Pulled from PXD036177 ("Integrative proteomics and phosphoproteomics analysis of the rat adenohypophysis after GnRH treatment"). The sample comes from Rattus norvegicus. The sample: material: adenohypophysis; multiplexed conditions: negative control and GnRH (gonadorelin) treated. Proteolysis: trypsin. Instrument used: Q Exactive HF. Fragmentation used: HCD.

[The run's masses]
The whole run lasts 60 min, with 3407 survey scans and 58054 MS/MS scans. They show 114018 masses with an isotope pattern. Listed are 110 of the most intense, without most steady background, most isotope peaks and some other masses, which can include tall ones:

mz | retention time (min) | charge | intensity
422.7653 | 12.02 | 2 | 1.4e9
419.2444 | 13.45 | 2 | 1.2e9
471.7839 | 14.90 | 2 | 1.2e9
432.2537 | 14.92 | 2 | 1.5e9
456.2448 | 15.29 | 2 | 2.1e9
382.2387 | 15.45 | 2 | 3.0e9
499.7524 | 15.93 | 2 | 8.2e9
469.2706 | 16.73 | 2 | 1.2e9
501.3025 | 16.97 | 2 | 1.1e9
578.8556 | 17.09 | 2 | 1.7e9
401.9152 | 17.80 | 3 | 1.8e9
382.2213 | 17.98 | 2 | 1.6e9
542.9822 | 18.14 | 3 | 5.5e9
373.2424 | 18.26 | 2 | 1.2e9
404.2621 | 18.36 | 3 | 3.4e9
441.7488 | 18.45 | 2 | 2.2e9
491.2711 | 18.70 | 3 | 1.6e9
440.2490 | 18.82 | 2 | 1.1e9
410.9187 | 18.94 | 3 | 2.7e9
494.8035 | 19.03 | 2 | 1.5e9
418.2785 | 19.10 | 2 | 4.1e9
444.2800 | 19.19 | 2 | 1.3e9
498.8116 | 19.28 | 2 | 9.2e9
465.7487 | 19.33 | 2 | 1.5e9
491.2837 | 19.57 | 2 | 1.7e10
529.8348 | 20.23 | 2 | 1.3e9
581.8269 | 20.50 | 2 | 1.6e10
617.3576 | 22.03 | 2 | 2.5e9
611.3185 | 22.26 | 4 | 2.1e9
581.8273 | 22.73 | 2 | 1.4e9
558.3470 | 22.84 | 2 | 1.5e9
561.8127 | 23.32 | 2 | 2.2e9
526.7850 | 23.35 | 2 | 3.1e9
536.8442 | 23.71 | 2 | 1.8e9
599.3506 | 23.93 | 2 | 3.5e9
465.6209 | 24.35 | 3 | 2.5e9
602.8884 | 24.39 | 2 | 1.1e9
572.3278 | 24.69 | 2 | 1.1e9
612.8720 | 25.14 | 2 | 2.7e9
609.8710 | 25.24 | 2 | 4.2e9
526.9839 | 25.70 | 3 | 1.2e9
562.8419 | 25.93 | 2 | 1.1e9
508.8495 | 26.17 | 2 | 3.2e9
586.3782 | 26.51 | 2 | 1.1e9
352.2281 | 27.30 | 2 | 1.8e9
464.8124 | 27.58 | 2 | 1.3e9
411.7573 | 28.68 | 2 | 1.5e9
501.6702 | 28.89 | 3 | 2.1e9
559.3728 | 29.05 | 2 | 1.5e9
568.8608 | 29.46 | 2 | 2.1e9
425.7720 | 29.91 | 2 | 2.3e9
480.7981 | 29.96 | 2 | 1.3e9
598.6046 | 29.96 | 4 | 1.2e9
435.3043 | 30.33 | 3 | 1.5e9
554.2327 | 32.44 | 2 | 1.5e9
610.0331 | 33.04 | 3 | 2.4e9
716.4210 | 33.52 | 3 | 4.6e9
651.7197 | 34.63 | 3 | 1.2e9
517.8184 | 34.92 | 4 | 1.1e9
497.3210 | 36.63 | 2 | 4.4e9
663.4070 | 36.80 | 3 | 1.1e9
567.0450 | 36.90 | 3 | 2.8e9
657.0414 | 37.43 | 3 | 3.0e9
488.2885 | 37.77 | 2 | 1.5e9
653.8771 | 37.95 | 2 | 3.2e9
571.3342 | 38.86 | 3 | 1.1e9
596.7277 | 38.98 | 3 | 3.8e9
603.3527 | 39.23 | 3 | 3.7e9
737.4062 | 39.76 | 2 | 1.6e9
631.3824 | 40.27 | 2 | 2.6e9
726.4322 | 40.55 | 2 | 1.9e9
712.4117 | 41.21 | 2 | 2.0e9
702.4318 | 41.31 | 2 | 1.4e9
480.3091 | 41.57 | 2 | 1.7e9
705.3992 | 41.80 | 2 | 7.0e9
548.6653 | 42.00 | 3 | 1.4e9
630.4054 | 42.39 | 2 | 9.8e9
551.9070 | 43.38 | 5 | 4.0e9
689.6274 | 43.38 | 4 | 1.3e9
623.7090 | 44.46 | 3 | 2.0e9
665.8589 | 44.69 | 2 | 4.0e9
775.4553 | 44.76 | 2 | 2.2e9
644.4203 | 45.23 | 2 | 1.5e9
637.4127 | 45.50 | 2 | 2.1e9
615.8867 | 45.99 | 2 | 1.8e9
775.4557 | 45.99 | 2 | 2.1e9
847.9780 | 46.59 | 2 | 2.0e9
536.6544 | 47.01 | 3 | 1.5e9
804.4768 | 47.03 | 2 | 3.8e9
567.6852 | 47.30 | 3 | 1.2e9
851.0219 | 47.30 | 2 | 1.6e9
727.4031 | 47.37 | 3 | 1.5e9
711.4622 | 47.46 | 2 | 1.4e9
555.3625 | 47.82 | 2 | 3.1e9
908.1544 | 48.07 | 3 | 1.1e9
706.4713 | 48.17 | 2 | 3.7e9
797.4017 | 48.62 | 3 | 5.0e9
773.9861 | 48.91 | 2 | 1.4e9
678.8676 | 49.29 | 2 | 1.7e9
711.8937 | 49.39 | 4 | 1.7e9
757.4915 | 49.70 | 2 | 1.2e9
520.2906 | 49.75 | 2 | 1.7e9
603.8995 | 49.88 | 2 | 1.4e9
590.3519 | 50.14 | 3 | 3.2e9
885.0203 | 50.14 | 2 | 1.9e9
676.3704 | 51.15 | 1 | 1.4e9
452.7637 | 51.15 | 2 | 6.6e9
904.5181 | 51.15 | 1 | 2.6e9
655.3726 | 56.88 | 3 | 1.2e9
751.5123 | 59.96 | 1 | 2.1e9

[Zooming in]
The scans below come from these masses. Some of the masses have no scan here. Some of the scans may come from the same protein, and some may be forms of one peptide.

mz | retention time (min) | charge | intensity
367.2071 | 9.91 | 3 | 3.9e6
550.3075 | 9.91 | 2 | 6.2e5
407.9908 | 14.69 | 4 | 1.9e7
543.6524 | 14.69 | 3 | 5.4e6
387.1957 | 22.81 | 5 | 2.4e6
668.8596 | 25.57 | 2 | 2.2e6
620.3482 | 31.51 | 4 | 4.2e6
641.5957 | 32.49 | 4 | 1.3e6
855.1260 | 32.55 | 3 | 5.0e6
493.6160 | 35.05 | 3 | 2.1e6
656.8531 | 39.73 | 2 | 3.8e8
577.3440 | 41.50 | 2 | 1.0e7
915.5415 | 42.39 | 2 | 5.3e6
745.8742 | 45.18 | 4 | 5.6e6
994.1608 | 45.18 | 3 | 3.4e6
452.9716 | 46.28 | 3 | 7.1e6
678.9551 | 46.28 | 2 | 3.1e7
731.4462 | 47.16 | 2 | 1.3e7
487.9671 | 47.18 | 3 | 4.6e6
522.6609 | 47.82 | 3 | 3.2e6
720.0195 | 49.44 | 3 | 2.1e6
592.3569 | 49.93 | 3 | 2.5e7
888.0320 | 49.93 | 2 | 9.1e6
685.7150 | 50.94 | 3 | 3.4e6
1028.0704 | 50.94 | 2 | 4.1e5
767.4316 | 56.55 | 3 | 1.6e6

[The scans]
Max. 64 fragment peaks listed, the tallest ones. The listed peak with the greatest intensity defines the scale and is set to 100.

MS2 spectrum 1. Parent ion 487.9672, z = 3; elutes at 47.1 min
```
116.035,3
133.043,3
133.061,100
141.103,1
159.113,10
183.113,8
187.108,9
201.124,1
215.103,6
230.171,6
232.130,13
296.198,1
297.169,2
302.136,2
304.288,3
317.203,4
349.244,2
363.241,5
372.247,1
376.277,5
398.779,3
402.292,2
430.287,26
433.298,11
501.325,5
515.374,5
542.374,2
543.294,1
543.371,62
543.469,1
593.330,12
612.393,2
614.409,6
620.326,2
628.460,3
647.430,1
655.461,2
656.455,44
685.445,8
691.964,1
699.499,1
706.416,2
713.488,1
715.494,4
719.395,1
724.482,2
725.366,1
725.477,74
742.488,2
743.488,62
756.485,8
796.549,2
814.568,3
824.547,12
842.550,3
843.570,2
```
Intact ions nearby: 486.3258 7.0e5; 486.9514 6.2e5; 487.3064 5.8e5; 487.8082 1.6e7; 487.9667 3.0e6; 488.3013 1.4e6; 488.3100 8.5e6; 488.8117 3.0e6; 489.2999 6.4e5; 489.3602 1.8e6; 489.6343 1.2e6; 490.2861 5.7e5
Candidate: [+229.1629]-SALIAALC[+57.0215]GK[+229.1629]
Probability correct: 0.85
Matched peaks: 376.277 y1 | 433.298 y2 | 593.330 y3 | 297.169 y3^2+ | 706.416 y4 | 317.203 b1 | 501.325 b3 | 614.409 b4 | 685.445 b5 | 756.485 b6 | 133.043 immonium C(cam) | 230.171 cleaved tag

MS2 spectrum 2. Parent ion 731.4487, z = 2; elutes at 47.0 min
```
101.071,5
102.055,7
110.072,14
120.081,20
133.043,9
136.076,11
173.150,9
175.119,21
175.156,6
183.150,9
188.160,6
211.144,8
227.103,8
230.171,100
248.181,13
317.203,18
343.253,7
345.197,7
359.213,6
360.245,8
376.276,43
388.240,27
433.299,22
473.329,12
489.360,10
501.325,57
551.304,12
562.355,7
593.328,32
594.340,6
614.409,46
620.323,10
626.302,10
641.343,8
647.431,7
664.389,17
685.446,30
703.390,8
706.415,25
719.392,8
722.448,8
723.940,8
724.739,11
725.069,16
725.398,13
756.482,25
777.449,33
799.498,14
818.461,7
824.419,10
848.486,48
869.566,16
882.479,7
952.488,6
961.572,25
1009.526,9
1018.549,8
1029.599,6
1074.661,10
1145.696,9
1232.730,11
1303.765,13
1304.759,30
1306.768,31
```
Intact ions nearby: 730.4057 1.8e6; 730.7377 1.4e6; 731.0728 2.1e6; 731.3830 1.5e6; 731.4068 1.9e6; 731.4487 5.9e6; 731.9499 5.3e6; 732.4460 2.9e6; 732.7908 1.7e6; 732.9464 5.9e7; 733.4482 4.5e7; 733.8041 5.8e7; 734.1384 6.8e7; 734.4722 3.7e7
Same neutral mass as scan 1, at another charge and at about the same time. Recurring here: scan 1's b3, b4, b5, b6, y1, y2, y3 and y4.
Candidate: [+229.1629]-SALIAALC[+57.0215]GK[+229.1629]
Probability correct: 0.99
Matched peaks: 376.276 y1 | 433.299 y2 | 593.328 y3 | 706.415 y4 | 777.449 y5 | 848.486 y6 | 961.572 y7 | 1074.661 y8 | 1145.696 y9 | 317.203 b1 | 388.240 b2 | 501.325 b3 | 614.409 b4 | 685.446 b5 | 756.482 b6 | 869.566 b7 | 1029.599 b8 | 360.245 a2 | 473.329 a3 | 722.448 parent-H2O^2+ | 133.043 immonium C(cam) | 230.171 cleaved tag

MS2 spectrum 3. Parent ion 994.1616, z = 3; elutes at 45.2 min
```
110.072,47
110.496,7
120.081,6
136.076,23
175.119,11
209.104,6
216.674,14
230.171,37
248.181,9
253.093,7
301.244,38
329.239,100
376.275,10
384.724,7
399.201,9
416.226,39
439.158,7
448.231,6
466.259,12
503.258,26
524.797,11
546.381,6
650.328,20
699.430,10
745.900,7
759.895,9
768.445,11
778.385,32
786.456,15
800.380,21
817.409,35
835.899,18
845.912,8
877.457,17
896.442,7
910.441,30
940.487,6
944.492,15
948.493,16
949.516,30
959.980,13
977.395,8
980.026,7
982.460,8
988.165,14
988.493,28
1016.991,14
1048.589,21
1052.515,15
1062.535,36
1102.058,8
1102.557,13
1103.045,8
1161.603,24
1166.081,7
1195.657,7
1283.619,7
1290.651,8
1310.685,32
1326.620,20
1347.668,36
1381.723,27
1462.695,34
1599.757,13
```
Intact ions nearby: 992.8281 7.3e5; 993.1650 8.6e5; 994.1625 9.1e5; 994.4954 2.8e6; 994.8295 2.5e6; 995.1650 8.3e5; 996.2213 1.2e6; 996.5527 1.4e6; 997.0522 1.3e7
Candidate: [+229.1629]-VPTTASYVFDAHDGEVNAVQFSPGSR
Probability correct: 0.99
Matched peaks: 175.119 y1 | 416.226 y4 | 503.258 y5 | 650.328 y6 | 778.385 y7 | 877.457 y8 | 948.493 y9 | 1062.535 y10 | 1161.603 y11 | 1290.651 y12 | 1347.668 y13 | 1462.695 y14 | 1599.757 y15 | 800.380 y15^2+ | 835.899 y16^2+ | 1326.620 y25^2+ | 329.239 b1 | 699.430 b5 | 786.456 b6 | 949.516 b7 | 1048.589 b8 | 1195.657 b9 | 1310.685 b10 | 1381.723 b11 | 759.895 b12^2+ | 817.409 b13^2+ | 845.912 b14^2+ | 910.441 b15^2+ | 959.980 b16^2+ | 1016.991 b17^2+ | 1052.515 b18^2+ | 1102.058 b19^2+ | 1166.081 b20^2+ | 399.201 y4-NH3 | 768.445 b6-H2O | 301.244 a1 | 988.165 parent-H2O^3+ | 988.493 parent-NH3^3+ | 209.104 internal-AH | 253.093 internal-HD | 439.158 internal-DAHD | 110.072 immonium H | 120.081 immonium F | 136.076 immonium Y | 230.171 cleaved tag | 1102.557 b19^2+ M+1

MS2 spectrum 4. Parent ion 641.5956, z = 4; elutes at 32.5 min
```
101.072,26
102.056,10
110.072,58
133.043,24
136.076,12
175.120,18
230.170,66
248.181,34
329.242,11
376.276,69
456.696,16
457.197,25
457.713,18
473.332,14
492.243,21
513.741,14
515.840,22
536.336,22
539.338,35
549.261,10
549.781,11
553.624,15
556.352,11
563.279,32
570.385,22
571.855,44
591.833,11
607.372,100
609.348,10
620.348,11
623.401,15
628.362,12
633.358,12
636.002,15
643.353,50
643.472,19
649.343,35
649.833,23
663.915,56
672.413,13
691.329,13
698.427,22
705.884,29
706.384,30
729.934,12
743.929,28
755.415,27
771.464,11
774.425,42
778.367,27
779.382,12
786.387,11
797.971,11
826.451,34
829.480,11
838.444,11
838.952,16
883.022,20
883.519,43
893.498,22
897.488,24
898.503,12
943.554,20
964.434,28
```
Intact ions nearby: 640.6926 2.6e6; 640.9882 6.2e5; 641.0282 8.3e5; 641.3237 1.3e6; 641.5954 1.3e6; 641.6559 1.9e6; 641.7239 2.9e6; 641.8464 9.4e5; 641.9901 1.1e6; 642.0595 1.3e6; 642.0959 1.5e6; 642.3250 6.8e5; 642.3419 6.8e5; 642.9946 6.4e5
Candidate: [+229.1629]-K[+229.1629]LENQAAIC[+57.0215]LGESQATSER
Probability correct: 0.99
Matched peaks: 175.120 y1 | 492.243 y4 | 563.279 y5 | 691.329 y6 | 778.367 y7 | 964.434 y9 | 536.336 b5^2+ | 571.855 b6^2+ | 607.372 b7^2+ | 663.915 b8^2+ | 743.929 b9^2+ | 893.498 b12^2+ | 101.072 immonium Q | 102.056 immonium E | 133.043 immonium C(cam) | 230.170 cleaved tag

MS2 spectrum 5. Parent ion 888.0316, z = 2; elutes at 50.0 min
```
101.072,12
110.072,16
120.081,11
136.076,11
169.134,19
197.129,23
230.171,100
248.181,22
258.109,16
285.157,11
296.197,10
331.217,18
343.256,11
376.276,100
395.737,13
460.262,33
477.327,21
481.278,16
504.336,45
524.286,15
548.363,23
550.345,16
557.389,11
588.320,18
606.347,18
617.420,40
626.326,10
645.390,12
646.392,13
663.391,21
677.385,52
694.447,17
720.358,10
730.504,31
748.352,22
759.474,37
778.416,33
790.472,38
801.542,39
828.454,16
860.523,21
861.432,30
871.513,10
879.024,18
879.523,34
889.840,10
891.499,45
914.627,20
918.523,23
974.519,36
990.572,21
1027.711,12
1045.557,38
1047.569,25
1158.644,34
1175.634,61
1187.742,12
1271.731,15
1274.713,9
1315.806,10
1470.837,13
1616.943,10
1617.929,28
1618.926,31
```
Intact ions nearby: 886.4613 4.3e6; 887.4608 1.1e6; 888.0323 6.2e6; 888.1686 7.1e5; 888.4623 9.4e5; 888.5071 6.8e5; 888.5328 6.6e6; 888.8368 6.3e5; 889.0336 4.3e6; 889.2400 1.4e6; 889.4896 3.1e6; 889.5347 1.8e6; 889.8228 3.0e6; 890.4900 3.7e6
Candidate: [+229.1629]-TEQC[+57.0215]LLALLQK[+229.1629]
Probability correct: 0.99
Matched peaks: 376.276 y1 | 504.336 y2 | 617.420 y3 | 730.504 y4 | 801.542 y5 | 914.627 y6 | 1027.711 y7 | 1187.742 y8 | 1315.806 y9 | 331.217 b1 | 460.262 b2 | 588.320 b3 | 748.352 b4 | 861.432 b5 | 974.519 b6 | 1045.557 b7 | 1158.644 b8 | 1271.731 b9 | 720.358 a4 | 879.024 parent-H2O^2+ | 879.523 parent-NH3^2+ | 101.072 immonium Q | 230.171 cleaved tag

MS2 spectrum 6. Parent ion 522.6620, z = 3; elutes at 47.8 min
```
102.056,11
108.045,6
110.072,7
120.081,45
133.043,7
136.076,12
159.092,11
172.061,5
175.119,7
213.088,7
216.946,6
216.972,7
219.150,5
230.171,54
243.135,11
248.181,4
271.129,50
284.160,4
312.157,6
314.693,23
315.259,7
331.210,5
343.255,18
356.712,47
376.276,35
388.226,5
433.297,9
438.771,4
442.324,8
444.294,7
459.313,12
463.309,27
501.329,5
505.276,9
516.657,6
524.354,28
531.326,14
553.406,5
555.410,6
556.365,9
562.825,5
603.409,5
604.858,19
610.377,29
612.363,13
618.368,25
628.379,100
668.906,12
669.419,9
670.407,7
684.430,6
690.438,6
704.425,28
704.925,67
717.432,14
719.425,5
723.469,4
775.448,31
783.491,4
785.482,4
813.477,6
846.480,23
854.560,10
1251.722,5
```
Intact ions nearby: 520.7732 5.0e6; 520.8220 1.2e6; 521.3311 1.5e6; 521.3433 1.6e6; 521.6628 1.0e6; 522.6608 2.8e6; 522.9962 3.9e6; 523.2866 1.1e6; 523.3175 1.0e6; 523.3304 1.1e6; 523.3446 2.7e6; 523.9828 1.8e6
Candidate: [+229.1629]-LVLLGESAVGK[+229.1629] with a sodium ion in place of a proton (+21.982 Da); the site is not settled
Probability correct: 0.40
Matched peaks: 376.276 y1 | 433.297 y2 | 603.409 y4 | 690.438 y5 | 562.825 y9^2+ | 612.363 y10^2+ | 343.255 b1 | 442.324 b2 | 555.410 b3 | 315.259 a1 | 516.657 parent-H2O^3+ | 783.491 parent^2+ | 230.171 cleaved tag

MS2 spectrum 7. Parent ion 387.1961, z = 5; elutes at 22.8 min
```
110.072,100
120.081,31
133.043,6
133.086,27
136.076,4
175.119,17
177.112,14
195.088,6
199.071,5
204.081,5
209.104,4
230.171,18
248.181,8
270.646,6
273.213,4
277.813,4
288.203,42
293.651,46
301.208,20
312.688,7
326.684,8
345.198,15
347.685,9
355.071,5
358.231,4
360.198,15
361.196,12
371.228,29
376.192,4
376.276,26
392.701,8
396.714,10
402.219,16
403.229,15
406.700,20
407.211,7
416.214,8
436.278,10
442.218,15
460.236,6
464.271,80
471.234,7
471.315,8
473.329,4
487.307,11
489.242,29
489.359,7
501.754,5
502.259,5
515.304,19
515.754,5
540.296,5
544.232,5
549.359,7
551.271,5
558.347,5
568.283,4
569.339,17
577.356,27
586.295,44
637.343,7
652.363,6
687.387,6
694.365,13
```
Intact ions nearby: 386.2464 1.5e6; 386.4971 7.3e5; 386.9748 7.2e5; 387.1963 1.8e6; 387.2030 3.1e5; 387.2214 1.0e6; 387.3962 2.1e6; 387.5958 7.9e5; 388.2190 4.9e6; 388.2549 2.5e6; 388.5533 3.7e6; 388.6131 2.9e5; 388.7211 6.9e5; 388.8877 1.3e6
Candidate: [+229.1629]-N[+0.9840]GLHC[+57.0215]AFAHGPHDLR
Probability correct: 0.99
Matched peaks: 175.119 y1 | 288.203 y2 | 403.229 y3 | 540.296 y4 | 270.646 y4^2+ | 637.343 y5 | 694.365 y6 | 347.685 y6^2+ | 416.214 y7^2+ | 277.813 y7^3+ | 345.198 b1 | 402.219 b2 | 515.304 b3 | 652.363 b4 | 326.684 b4^2+ | 406.700 b5^2+ | 442.218 b6^2+ | 515.754 b7^2+ | 551.271 b8^2+ | 407.211 y7-H2O^2+ | 487.307 a3 | 195.088 internal-HG | 209.104 internal-AH | 110.072 immonium H | 120.081 immonium F | 133.043 immonium C(cam) | 230.171 cleaved tag

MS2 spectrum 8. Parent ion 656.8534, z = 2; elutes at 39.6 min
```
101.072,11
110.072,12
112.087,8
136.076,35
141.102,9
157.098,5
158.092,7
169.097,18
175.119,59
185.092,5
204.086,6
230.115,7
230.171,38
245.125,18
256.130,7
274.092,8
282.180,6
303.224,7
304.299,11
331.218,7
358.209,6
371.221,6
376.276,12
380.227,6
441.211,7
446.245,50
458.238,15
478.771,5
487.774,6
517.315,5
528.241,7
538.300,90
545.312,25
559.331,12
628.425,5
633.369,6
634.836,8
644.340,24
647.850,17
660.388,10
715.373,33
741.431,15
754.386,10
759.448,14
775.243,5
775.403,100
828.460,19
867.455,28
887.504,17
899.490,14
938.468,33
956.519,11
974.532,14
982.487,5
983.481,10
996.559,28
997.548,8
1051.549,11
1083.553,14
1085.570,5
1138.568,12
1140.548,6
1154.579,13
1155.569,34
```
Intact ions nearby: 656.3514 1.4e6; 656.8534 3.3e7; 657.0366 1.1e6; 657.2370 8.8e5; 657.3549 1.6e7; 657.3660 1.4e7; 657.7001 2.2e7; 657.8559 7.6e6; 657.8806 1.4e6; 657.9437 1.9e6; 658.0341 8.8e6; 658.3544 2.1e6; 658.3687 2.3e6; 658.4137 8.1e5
Candidate: [+229.1629]-TDLTDYLSR
Probability correct: 0.99
Matched peaks: 175.119 y1 | 538.300 y4 | 867.455 y7 | 982.487 y8 | 331.218 b1 | 446.245 b2 | 559.331 b3 | 775.403 b5 | 938.468 b6 | 1051.549 b7 | 158.092 y1-NH3 | 245.125 y2-NH3 | 358.209 y3-NH3 | 303.224 a1 | 647.850 parent-H2O^2+ | 112.087 immonium R-NH3 | 136.076 immonium Y | 230.171 cleaved tag

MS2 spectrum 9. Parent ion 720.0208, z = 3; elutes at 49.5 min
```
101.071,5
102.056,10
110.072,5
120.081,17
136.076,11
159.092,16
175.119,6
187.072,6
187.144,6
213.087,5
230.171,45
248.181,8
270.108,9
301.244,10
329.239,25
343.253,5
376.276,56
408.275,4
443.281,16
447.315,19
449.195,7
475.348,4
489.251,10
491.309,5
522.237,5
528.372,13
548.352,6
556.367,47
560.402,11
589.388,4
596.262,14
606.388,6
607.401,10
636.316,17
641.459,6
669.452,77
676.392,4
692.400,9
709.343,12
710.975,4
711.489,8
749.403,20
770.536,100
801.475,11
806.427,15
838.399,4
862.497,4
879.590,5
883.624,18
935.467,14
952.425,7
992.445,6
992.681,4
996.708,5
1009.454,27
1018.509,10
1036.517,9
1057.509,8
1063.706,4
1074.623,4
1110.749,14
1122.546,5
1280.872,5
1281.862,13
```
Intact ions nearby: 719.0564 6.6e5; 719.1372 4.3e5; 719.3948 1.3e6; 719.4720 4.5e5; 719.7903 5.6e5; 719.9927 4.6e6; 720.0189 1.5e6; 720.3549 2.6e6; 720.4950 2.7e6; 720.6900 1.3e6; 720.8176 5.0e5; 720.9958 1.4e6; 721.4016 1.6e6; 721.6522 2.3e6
Candidate: [+229.1629]-SGDFLGETIGNELFNC[+57.0215]R
Probability correct: 0.99
Matched peaks: 175.119 y1 | 449.195 y3 | 596.262 y4 | 709.343 y5 | 838.399 y6 | 952.425 y7 | 1009.454 y8 | 1122.546 y9 | 489.251 b3 | 636.316 b4 | 749.403 b5 | 806.427 b6 | 935.467 b7 | 1036.517 b8 | 1018.509 b8-H2O | 102.056 immonium E | 120.081 immonium F | 230.171 cleaved tag

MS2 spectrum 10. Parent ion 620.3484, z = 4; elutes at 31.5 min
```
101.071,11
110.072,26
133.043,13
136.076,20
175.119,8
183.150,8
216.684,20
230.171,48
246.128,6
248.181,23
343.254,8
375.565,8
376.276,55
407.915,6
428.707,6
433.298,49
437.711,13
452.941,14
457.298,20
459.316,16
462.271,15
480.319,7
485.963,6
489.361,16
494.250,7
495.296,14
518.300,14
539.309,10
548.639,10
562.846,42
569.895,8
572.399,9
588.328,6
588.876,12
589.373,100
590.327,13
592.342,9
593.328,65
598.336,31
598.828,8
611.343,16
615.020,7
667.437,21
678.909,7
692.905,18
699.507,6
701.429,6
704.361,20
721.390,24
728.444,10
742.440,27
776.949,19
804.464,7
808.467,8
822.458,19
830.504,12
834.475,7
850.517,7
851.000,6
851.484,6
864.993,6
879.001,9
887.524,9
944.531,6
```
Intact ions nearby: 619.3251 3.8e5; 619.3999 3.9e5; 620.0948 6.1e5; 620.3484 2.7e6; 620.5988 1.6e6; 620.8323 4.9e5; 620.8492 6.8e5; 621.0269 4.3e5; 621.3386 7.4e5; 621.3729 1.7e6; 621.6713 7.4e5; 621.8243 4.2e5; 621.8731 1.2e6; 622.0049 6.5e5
Candidate: [+229.1629]-IHTGEK[+229.1629]PYVC[+57.0215]LQC[+57.0215]GK[+229.1629] with an M+1 precursor
Probability correct: 0.99
Matched peaks: 376.276 y1 | 433.298 y2 | 593.328 y3 | 721.390 y4 | 834.475 y5 | 343.254 b1 | 480.319 b2 | 562.846 b6^2+ | 375.565 b6^3+ | 407.915 b7^3+ | 692.905 b8^2+ | 462.271 b8^3+ | 742.440 b9^2+ | 495.296 b9^3+ | 822.458 b10^2+ | 548.639 b10^3+ | 879.001 b11^2+ | 704.361 y4-NH3 | 101.071 immonium Q | 110.072 immonium H | 133.043 immonium C(cam) | 136.076 immonium Y | 230.171 cleaved tag

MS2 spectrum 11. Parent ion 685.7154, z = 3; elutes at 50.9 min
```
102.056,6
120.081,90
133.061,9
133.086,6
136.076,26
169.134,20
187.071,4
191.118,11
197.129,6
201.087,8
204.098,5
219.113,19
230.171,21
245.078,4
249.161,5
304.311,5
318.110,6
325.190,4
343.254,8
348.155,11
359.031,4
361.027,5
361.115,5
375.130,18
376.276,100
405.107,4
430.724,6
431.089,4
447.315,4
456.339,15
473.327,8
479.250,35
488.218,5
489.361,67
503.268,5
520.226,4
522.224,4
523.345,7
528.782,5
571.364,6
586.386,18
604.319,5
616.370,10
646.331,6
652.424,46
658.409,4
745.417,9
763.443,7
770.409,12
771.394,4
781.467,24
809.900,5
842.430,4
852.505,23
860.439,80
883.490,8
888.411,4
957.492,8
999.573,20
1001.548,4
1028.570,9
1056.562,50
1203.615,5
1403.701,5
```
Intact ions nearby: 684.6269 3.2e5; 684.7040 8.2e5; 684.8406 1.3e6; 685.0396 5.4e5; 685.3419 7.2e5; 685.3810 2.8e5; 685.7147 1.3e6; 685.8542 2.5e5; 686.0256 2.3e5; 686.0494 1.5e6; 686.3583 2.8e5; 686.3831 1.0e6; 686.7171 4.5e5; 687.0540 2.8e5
Candidate: [+229.1629]-LLC[+57.0215]EDPVFAEYIK[+229.1629]
Probability correct: 0.99
Matched peaks: 376.276 y1 | 489.361 y2 | 652.424 y3 | 781.467 y4 | 852.505 y5 | 999.573 y6 | 343.254 b1 | 456.339 b2 | 616.370 b3 | 745.417 b4 | 860.439 b5 | 957.492 b6 | 1056.562 b7 | 1403.701 b10 | 842.430 b5-H2O | 1028.570 a7 | 169.134 internal-PV-CO | 191.118 internal-FA-CO | 197.129 internal-PV | 201.087 internal-AE | 219.113 internal-FA | 245.078 internal-ED | 348.155 internal-FAE | 405.107 internal-C[+57.0215]ED | 102.056 immonium E | 120.081 immonium F | 136.076 immonium Y | 230.171 cleaved tag

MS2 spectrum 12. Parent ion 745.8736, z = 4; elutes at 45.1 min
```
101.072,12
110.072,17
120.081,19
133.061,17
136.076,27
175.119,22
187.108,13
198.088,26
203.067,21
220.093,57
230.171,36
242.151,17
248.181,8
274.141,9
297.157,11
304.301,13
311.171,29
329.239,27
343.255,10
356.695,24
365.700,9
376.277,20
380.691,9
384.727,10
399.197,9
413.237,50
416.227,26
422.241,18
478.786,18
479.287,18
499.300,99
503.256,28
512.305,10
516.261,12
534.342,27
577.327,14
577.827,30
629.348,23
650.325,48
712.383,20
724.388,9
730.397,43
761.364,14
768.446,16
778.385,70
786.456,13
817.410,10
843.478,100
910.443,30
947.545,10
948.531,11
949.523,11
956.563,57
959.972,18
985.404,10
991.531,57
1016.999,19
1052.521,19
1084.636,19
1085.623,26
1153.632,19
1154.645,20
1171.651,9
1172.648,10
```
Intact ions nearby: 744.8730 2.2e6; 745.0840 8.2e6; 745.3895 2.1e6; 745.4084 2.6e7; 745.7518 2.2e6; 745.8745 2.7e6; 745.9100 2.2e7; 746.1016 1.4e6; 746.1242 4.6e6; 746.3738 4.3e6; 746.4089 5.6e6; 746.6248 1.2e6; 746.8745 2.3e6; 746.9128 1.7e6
Same neutral mass as scan 3, in a different charge state and at about the same time. Shared peaks include that scan's b16^2+, b17^2+, b18^2+, y1, y4, y5, y6 and y7.
Candidate: [+229.1629]-VPTTASYVFDAHDGEVNAVQFSPGSR
Probability correct: 0.99
Matched peaks: 175.119 y1 | 416.227 y4 | 503.256 y5 | 650.325 y6 | 778.385 y7 | 761.364 y21^3+ | 329.239 b1 | 786.456 b6 | 949.523 b7 | 817.410 b13^2+ | 910.443 b15^2+ | 959.972 b16^2+ | 1016.999 b17^2+ | 1052.521 b18^2+ | 399.197 y4-NH3 | 380.691 y7-H2O^2+ | 768.446 b6-H2O | 274.141 internal-TTA | 101.072 immonium Q | 110.072 immonium H | 120.081 immonium F | 136.076 immonium Y | 230.171 cleaved tag

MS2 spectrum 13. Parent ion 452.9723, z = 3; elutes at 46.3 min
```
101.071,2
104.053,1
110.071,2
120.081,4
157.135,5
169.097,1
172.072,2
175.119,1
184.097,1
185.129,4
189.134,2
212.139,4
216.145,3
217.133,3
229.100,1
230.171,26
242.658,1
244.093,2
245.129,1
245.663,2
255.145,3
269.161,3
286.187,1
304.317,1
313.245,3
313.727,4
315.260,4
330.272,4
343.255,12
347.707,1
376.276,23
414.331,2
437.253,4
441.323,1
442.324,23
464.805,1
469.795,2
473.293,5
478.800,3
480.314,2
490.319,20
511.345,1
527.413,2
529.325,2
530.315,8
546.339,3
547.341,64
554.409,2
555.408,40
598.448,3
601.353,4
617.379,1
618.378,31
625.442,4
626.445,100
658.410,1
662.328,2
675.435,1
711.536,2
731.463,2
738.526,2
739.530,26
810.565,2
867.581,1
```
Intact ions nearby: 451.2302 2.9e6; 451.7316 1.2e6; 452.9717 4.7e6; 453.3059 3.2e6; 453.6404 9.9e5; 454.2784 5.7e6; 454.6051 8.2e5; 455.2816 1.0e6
Candidate: [+229.1629]-IVIALAGNK[+229.1629]
Probability correct: 0.99
Matched peaks: 376.276 y1 | 490.319 y2 | 245.663 y2^2+ | 547.341 y3 | 618.378 y4 | 731.463 y5 | 343.255 b1 | 442.324 b2 | 555.408 b3 | 626.445 b4 | 739.530 b5 | 810.565 b6 | 867.581 b7 | 473.293 y2-NH3 | 530.315 y3-NH3 | 601.353 y4-NH3 | 315.260 a1 | 414.331 a2 | 527.413 a3 | 598.448 a4 | 711.536 a5 | 157.135 internal-IA-CO | 172.072 internal-GN | 185.129 internal-IA | 230.171 cleaved tag

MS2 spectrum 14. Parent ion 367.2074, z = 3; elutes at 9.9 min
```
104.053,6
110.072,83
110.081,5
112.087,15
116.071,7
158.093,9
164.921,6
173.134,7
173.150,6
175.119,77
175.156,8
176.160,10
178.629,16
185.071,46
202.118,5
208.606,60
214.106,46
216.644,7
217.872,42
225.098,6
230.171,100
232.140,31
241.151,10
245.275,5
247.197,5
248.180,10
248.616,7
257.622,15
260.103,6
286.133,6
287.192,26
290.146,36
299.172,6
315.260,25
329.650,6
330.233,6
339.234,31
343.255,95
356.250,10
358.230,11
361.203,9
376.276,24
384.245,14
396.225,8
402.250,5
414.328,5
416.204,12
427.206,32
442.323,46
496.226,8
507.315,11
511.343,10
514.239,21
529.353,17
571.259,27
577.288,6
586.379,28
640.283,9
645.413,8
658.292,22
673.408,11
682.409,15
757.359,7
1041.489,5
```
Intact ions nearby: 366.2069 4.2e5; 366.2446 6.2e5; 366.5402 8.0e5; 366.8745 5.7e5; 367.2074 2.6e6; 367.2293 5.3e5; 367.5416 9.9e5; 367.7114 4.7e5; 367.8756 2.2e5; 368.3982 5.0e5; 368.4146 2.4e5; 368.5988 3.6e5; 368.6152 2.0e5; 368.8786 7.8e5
Candidate: [+229.1629]-IVSGSHDR
Probability correct: 0.99
Matched peaks: 175.119 y1 | 290.146 y2 | 427.206 y3 | 214.106 y3^2+ | 514.239 y4 | 257.622 y4^2+ | 571.259 y5 | 286.133 y5^2+ | 658.292 y6 | 329.650 y6^2+ | 757.359 y7 | 343.255 b1 | 442.323 b2 | 529.353 b3 | 586.379 b4 | 673.408 b5 | 158.093 y1-NH3 | 496.226 y4-H2O | 248.616 y4-H2O^2+ | 640.283 y6-H2O | 511.343 b3-H2O | 315.260 a1 | 414.328 a2 | 645.413 a5 | 361.203 parent-H2O^3+ | 225.098 internal-SH | 110.072 immonium H | 112.087 immonium R-NH3 | 230.171 cleaved tag

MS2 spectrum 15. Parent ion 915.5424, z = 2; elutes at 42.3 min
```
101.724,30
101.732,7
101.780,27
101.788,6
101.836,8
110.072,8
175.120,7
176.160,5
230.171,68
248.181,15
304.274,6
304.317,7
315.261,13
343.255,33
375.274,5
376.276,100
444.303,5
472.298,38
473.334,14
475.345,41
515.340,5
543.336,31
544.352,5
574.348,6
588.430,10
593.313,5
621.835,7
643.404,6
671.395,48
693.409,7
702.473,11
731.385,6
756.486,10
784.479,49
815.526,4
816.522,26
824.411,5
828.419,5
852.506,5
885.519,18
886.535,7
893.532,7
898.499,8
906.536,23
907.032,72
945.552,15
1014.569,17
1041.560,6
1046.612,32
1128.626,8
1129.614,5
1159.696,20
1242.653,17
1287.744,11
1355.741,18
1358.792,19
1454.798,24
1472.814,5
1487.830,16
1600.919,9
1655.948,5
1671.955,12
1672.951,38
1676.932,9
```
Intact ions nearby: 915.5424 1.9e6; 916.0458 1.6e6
Candidate: [+229.1629]-LEAQLTENNIVK[+229.1629]
Probability correct: 0.99
Matched peaks: 376.276 y1 | 475.345 y2 | 588.430 y3 | 702.473 y4 | 816.522 y5 | 945.552 y6 | 1046.612 y7 | 1159.696 y8 | 1287.744 y9 | 1358.792 y10 | 1487.830 y11 | 343.255 b1 | 472.298 b2 | 543.336 b3 | 671.395 b4 | 784.479 b5 | 885.519 b6 | 1014.569 b7 | 1128.626 b8 | 1242.653 b9 | 1355.741 b10 | 1454.798 b11 | 315.261 a1 | 444.303 a2 | 515.340 a3 | 643.404 a4 | 756.486 a5 | 906.536 parent-H2O^2+ | 907.032 parent-NH3^2+ | 230.171 cleaved tag

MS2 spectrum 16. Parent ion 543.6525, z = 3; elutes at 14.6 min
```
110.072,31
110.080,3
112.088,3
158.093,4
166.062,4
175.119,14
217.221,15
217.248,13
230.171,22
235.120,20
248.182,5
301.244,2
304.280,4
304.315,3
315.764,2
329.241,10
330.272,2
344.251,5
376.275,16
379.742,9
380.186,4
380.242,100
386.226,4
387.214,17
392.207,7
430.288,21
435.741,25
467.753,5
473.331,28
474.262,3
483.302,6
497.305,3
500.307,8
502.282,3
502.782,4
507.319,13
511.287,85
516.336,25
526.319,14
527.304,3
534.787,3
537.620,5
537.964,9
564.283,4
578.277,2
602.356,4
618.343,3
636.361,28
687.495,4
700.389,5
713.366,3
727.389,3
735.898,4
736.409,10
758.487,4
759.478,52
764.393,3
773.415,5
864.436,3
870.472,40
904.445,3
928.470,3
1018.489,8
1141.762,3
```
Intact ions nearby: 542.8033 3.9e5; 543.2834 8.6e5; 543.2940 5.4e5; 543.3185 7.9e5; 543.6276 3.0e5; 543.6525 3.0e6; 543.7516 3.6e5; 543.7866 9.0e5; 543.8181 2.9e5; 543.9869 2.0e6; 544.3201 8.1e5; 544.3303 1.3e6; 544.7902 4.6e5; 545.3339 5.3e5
Candidate: [+229.1629]-K[+229.1629]GDPHEMK[+229.1629]
Probability correct: 0.99
Matched peaks: 376.275 y1 | 507.319 y2 | 636.361 y3 | 773.415 y4 | 387.214 y4^2+ | 870.472 y5 | 435.741 y5^2+ | 759.478 b3 | 380.242 b3^2+ | 497.305 b5^2+ | 618.343 y3-H2O | 235.120 internal-PH | 110.072 immonium H | 230.171 cleaved tag

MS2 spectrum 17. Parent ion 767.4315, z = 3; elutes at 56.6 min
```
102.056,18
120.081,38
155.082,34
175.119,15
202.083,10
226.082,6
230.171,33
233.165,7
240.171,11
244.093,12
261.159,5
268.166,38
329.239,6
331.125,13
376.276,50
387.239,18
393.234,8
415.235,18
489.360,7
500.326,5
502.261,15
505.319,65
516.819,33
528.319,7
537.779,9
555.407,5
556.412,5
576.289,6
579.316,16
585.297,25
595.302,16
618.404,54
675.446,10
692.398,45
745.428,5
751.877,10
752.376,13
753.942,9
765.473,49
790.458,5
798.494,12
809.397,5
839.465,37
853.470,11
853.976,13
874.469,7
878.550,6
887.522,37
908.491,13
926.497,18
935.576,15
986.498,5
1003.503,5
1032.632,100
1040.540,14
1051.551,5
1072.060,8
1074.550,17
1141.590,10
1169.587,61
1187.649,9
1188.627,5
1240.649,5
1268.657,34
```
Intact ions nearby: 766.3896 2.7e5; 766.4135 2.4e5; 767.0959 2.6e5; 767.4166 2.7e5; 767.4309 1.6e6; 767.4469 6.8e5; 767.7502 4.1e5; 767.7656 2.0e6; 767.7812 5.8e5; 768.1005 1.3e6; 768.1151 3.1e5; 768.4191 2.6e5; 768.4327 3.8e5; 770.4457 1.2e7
Candidate: [+229.1629]-YWLFSNEVPGLFIEK[+229.1629]
Probability correct: 0.99
Matched peaks: 376.276 y1 | 505.319 y2 | 618.404 y3 | 765.473 y4 | 878.550 y5 | 935.576 y6 | 1032.632 y7 | 516.819 y7^2+ | 393.234 b1 | 579.316 b2 | 692.398 b3 | 839.465 b4 | 926.497 b5 | 1040.540 b6 | 1169.587 b7 | 1268.657 b8 | 908.491 b5-H2O | 1141.590 a7 | 155.082 internal-PG | 202.083 internal-SN | 226.082 internal-NE-H2O | 233.165 internal-LF-CO | 244.093 internal-NE | 261.159 internal-LF | 268.166 internal-PGL | 331.125 internal-SNE | 415.235 internal-PGLF | 528.319 internal-PGLFI | 102.056 immonium E | 120.081 immonium F | 230.171 cleaved tag

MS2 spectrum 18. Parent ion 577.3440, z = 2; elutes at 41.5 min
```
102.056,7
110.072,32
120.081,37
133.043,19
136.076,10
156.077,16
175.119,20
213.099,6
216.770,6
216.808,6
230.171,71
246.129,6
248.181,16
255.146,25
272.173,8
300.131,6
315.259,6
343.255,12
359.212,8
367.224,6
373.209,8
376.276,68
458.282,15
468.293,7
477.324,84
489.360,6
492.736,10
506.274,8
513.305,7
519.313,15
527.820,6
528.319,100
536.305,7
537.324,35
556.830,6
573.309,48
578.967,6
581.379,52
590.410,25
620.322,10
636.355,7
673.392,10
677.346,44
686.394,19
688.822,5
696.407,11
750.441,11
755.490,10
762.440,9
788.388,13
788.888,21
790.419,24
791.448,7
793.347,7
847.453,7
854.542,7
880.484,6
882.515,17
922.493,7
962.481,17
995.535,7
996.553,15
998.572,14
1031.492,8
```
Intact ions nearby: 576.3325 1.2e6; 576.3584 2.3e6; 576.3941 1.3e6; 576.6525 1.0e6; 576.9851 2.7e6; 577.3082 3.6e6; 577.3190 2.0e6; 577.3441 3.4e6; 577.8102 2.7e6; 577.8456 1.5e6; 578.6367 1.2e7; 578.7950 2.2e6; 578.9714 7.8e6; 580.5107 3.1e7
Candidate: [+229.1629]-LDDLPVPR
Probability correct: 0.99
Matched peaks: 175.119 y1 | 272.173 y2 | 468.293 y4 | 581.379 y5 | 696.407 y6 | 343.255 b1 | 458.282 b2 | 573.309 b3 | 686.394 b4 | 882.515 b6 | 255.146 y2-NH3 | 315.259 a1 | 230.171 cleaved tag

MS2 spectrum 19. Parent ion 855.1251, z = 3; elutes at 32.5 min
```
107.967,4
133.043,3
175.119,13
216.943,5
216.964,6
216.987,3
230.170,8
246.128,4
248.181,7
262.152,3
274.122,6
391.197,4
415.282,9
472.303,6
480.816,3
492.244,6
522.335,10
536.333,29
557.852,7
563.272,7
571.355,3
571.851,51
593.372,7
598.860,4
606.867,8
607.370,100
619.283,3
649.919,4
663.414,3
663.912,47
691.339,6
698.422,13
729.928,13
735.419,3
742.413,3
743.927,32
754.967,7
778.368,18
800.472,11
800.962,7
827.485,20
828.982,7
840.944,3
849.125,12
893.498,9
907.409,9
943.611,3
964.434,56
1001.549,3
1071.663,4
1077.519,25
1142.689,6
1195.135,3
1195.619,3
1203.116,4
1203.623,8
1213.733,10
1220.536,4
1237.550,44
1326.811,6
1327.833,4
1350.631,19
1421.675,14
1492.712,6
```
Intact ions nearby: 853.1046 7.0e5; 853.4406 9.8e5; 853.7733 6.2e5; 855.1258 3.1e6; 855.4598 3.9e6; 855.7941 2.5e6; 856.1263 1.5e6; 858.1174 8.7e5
Same neutral mass as scan 4, at another charge and at about the same time. Shared peaks include scan 4's b9^2+, b12^2+, y1, y4, y5, y6, y7 and y9.
Candidate: [+229.1629]-K[+229.1629]LENQAAIC[+57.0215]LGESQATSER
Probability correct: 0.99
Matched peaks: 175.119 y1 | 391.197 y3 | 492.244 y4 | 563.272 y5 | 691.339 y6 | 778.368 y7 | 907.409 y8 | 964.434 y9 | 1077.519 y10 | 1237.550 y11 | 619.283 y11^2+ | 1350.631 y12 | 1421.675 y13 | 1492.712 y14 | 415.282 b3^2+ | 943.611 b4 | 472.303 b4^2+ | 1071.663 b5 | 536.333 b5^2+ | 1142.689 b6 | 571.851 b6^2+ | 1213.733 b7 | 607.370 b7^2+ | 1326.811 b8 | 663.912 b8^2+ | 743.927 b9^2+ | 800.472 b10^2+ | 828.982 b11^2+ | 893.498 b12^2+ | 1195.135 b18^2+ | 1220.536 y11-NH3 | 598.860 b7-NH3^2+ | 735.419 b9-NH3^2+ | 849.125 parent-H2O^3+ | 246.128 internal-IC[+57.0215]-CO | 274.122 internal-IC[+57.0215] | 133.043 immonium C(cam) | 230.170 cleaved tag

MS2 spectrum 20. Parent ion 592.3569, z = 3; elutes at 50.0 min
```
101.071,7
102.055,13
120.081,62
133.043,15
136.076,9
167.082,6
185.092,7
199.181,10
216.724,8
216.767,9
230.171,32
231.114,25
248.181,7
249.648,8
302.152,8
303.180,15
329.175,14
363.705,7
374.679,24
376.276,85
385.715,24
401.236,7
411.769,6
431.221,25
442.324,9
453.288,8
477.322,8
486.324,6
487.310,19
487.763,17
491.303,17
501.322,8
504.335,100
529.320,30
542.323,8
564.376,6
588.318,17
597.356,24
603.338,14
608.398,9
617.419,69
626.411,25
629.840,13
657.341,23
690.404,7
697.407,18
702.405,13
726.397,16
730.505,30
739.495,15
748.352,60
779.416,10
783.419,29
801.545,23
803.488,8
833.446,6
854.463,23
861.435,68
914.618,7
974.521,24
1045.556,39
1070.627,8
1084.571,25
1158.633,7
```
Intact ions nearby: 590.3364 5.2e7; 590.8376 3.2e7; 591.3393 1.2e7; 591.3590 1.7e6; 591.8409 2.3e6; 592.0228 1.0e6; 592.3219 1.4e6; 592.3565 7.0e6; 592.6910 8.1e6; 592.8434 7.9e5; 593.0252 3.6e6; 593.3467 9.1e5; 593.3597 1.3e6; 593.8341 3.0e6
Same neutral mass as scan 5, in a different charge state and at about the same time. Shared peaks include scan 5's b7, b8, y1, y2, y3, y4, y5 and y6.
Candidate: [+229.1629]-TEQC[+57.0215]LLALLQK[+229.1629]
Probability correct: 0.99
Matched peaks: 376.276 y1 | 504.335 y2 | 617.419 y3 | 730.505 y4 | 801.545 y5 | 914.618 y6 | 588.318 b3 | 748.352 b4 | 861.435 b5 | 974.521 b6 | 1045.556 b7 | 1158.633 b8 | 486.324 y2-H2O | 487.310 y2-NH3 | 833.446 a5 | 101.071 immonium Q | 102.055 immonium E | 133.043 immonium C(cam) | 230.171 cleaved tag

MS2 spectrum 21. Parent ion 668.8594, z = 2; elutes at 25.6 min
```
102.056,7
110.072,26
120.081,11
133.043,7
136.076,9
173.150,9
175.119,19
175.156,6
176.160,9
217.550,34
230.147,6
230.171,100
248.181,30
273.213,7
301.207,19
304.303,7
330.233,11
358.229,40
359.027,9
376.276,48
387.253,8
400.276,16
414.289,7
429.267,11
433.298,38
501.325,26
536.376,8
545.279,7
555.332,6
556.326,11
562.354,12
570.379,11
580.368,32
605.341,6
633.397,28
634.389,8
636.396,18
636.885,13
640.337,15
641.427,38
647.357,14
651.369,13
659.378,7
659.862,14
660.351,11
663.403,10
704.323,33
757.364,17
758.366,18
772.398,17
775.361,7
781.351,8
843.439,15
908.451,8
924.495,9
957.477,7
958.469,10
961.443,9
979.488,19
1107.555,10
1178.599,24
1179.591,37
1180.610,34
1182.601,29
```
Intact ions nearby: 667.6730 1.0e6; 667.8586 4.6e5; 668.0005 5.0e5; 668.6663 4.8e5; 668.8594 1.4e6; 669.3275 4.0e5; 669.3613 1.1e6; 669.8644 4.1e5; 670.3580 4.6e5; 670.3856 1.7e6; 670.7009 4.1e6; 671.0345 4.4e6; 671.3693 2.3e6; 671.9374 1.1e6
Candidate: [+229.1629]-QAC[+57.0215]DAWK[+229.1629]
Probability correct: 0.99
Matched peaks: 376.276 y1 | 562.354 y2 | 633.397 y3 | 908.451 y5 | 979.488 y6 | 358.229 b1 | 429.267 b2 | 704.323 b4 | 775.361 b5 | 961.443 b6 | 330.233 a1 | 660.351 parent-NH3^2+ | 133.043 immonium C(cam) | 230.171 cleaved tag

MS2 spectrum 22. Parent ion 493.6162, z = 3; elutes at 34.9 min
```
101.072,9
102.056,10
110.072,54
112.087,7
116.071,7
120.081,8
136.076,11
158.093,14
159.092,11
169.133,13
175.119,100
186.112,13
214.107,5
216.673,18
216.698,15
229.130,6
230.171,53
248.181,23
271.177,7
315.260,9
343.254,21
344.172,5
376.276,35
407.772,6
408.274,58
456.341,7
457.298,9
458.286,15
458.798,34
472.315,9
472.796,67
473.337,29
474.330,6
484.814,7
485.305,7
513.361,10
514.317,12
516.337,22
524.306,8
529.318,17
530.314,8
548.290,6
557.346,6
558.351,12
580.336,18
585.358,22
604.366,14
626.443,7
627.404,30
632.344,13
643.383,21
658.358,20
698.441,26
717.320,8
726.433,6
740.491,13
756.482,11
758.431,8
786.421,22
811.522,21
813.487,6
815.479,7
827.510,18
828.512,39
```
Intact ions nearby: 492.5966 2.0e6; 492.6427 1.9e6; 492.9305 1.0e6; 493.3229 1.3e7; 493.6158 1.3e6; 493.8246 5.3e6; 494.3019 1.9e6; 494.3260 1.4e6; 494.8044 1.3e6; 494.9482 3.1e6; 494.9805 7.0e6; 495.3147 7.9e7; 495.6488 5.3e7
Candidate: [+229.1629]-DIAEQLGM[+15.9949]K[+229.1629]
Probability correct: 0.90
Matched peaks: 376.276 y1 | 580.336 y3 | 458.286 b2 | 529.318 b3 | 658.358 b4 | 786.421 b5 | 516.337 y3-CH4SO | 758.431 a5 | 101.072 immonium Q | 102.056 immonium E | 230.171 cleaved tag

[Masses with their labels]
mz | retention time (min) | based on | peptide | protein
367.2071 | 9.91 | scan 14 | [+229.1629]-IVSGSHDR | Atg16l1
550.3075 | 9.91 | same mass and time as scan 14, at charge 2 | [+229.1629]-IVSGSHDR | Atg16l1
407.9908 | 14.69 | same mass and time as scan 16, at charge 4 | [+229.1629]-K[+229.1629]GDPHEMK[+229.1629] | Ndufa10
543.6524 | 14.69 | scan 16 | [+229.1629]-K[+229.1629]GDPHEMK[+229.1629] | Ndufa10
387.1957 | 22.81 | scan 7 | [+229.1629]-N[+0.9840]GLHC[+57.0215]AFAHGPHDLR | Unk
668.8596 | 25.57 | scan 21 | [+229.1629]-QAC[+57.0215]DAWK[+229.1629] | Unk
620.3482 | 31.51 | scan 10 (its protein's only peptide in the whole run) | [+229.1629]-IHTGEK[+229.1629]PYVC[+57.0215]LQC[+57.0215]GK[+229.1629] with an M+1 precursor | RCG29233 (A6K963) (rests on one peptide)
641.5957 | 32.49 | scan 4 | [+229.1629]-K[+229.1629]LENQAAIC[+57.0215]LGESQATSER | Usp34
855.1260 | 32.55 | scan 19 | [+229.1629]-K[+229.1629]LENQAAIC[+57.0215]LGESQATSER | Usp34
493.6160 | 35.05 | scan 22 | [+229.1629]-DIAEQLGM[+15.9949]K[+229.1629] | Ndufa10
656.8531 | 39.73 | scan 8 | [+229.1629]-TDLTDYLSR | Uqcrc1
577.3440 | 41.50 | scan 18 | [+229.1629]-LDDLPVPR | Zfyve16
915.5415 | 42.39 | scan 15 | [+229.1629]-LEAQLTENNIVK[+229.1629] | Pfdn6
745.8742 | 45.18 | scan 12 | [+229.1629]-VPTTASYVFDAHDGEVNAVQFSPGSR | Atg16l1
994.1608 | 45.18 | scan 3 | [+229.1629]-VPTTASYVFDAHDGEVNAVQFSPGSR | Atg16l1
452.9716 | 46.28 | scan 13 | [+229.1629]-IVIALAGNK[+229.1629] | Rab5c
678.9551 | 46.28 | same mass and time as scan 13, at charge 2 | [+229.1629]-IVIALAGNK[+229.1629] | Rab5c
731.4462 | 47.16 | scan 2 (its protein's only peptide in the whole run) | [+229.1629]-SALIAALC[+57.0215]GK[+229.1629] | Irgq (rests on one peptide)
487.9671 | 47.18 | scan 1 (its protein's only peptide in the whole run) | [+229.1629]-SALIAALC[+57.0215]GK[+229.1629] | Irgq (rests on one peptide)
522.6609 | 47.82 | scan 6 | [+229.1629]-LVLLGESAVGK[+229.1629] + a sodium ion in place of a proton (+21.982 Da) (site open) (only a guess) | Rab5c, if the peptide is right
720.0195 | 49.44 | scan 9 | [+229.1629]-SGDFLGETIGNELFNC[+57.0215]R | Usp34
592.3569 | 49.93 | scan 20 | [+229.1629]-TEQC[+57.0215]LLALLQK[+229.1629] | Baz1b
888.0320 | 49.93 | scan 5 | [+229.1629]-TEQC[+57.0215]LLALLQK[+229.1629] | Baz1b
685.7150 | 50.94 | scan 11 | [+229.1629]-LLC[+57.0215]EDPVFAEYIK[+229.1629] | Usp34
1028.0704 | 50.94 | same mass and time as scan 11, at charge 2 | [+229.1629]-LLC[+57.0215]EDPVFAEYIK[+229.1629] | Usp34
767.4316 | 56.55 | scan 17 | [+229.1629]-YWLFSNEVPGLFIEK[+229.1629] | Baz1b

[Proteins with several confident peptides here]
- Scans 3, 12 and 14: 2 peptides of Autophagy-related protein 16-1 (Atg16l1, D3ZFK6). These scans cover residues 310-335 and 423-430 of its 607 residues.
- Scans 4, 9, 11 and 19: 3 peptides of Ubiquitin carboxyl-terminal hydrolase 34 (Usp34, A0A8I5ZVK3). These scans cover residues 676-694, 756-772 and 3247-3259 of its 3583 residues.
- Scans 5, 17 and 20: 2 peptides of Tyrosine-protein kinase BAZ1B (Baz1b, A6J0E2). These scans cover residues 910-924 and 1425-1435 of its 1476 residues.
- Scans 7 and 21: 2 peptides of Unk zinc finger (Unk, D3ZV40). These scans cover residues 231-245 and 761-767 of its 898 residues.
- Scans 16 and 22: 2 peptides of NADH dehydrogenase [ubiquinone] 1 alpha subcomplex subunit 10, mitochondrial (Ndufa10, Q561S0). These scans cover residues 76-84 and 221-228 of its 355 residues.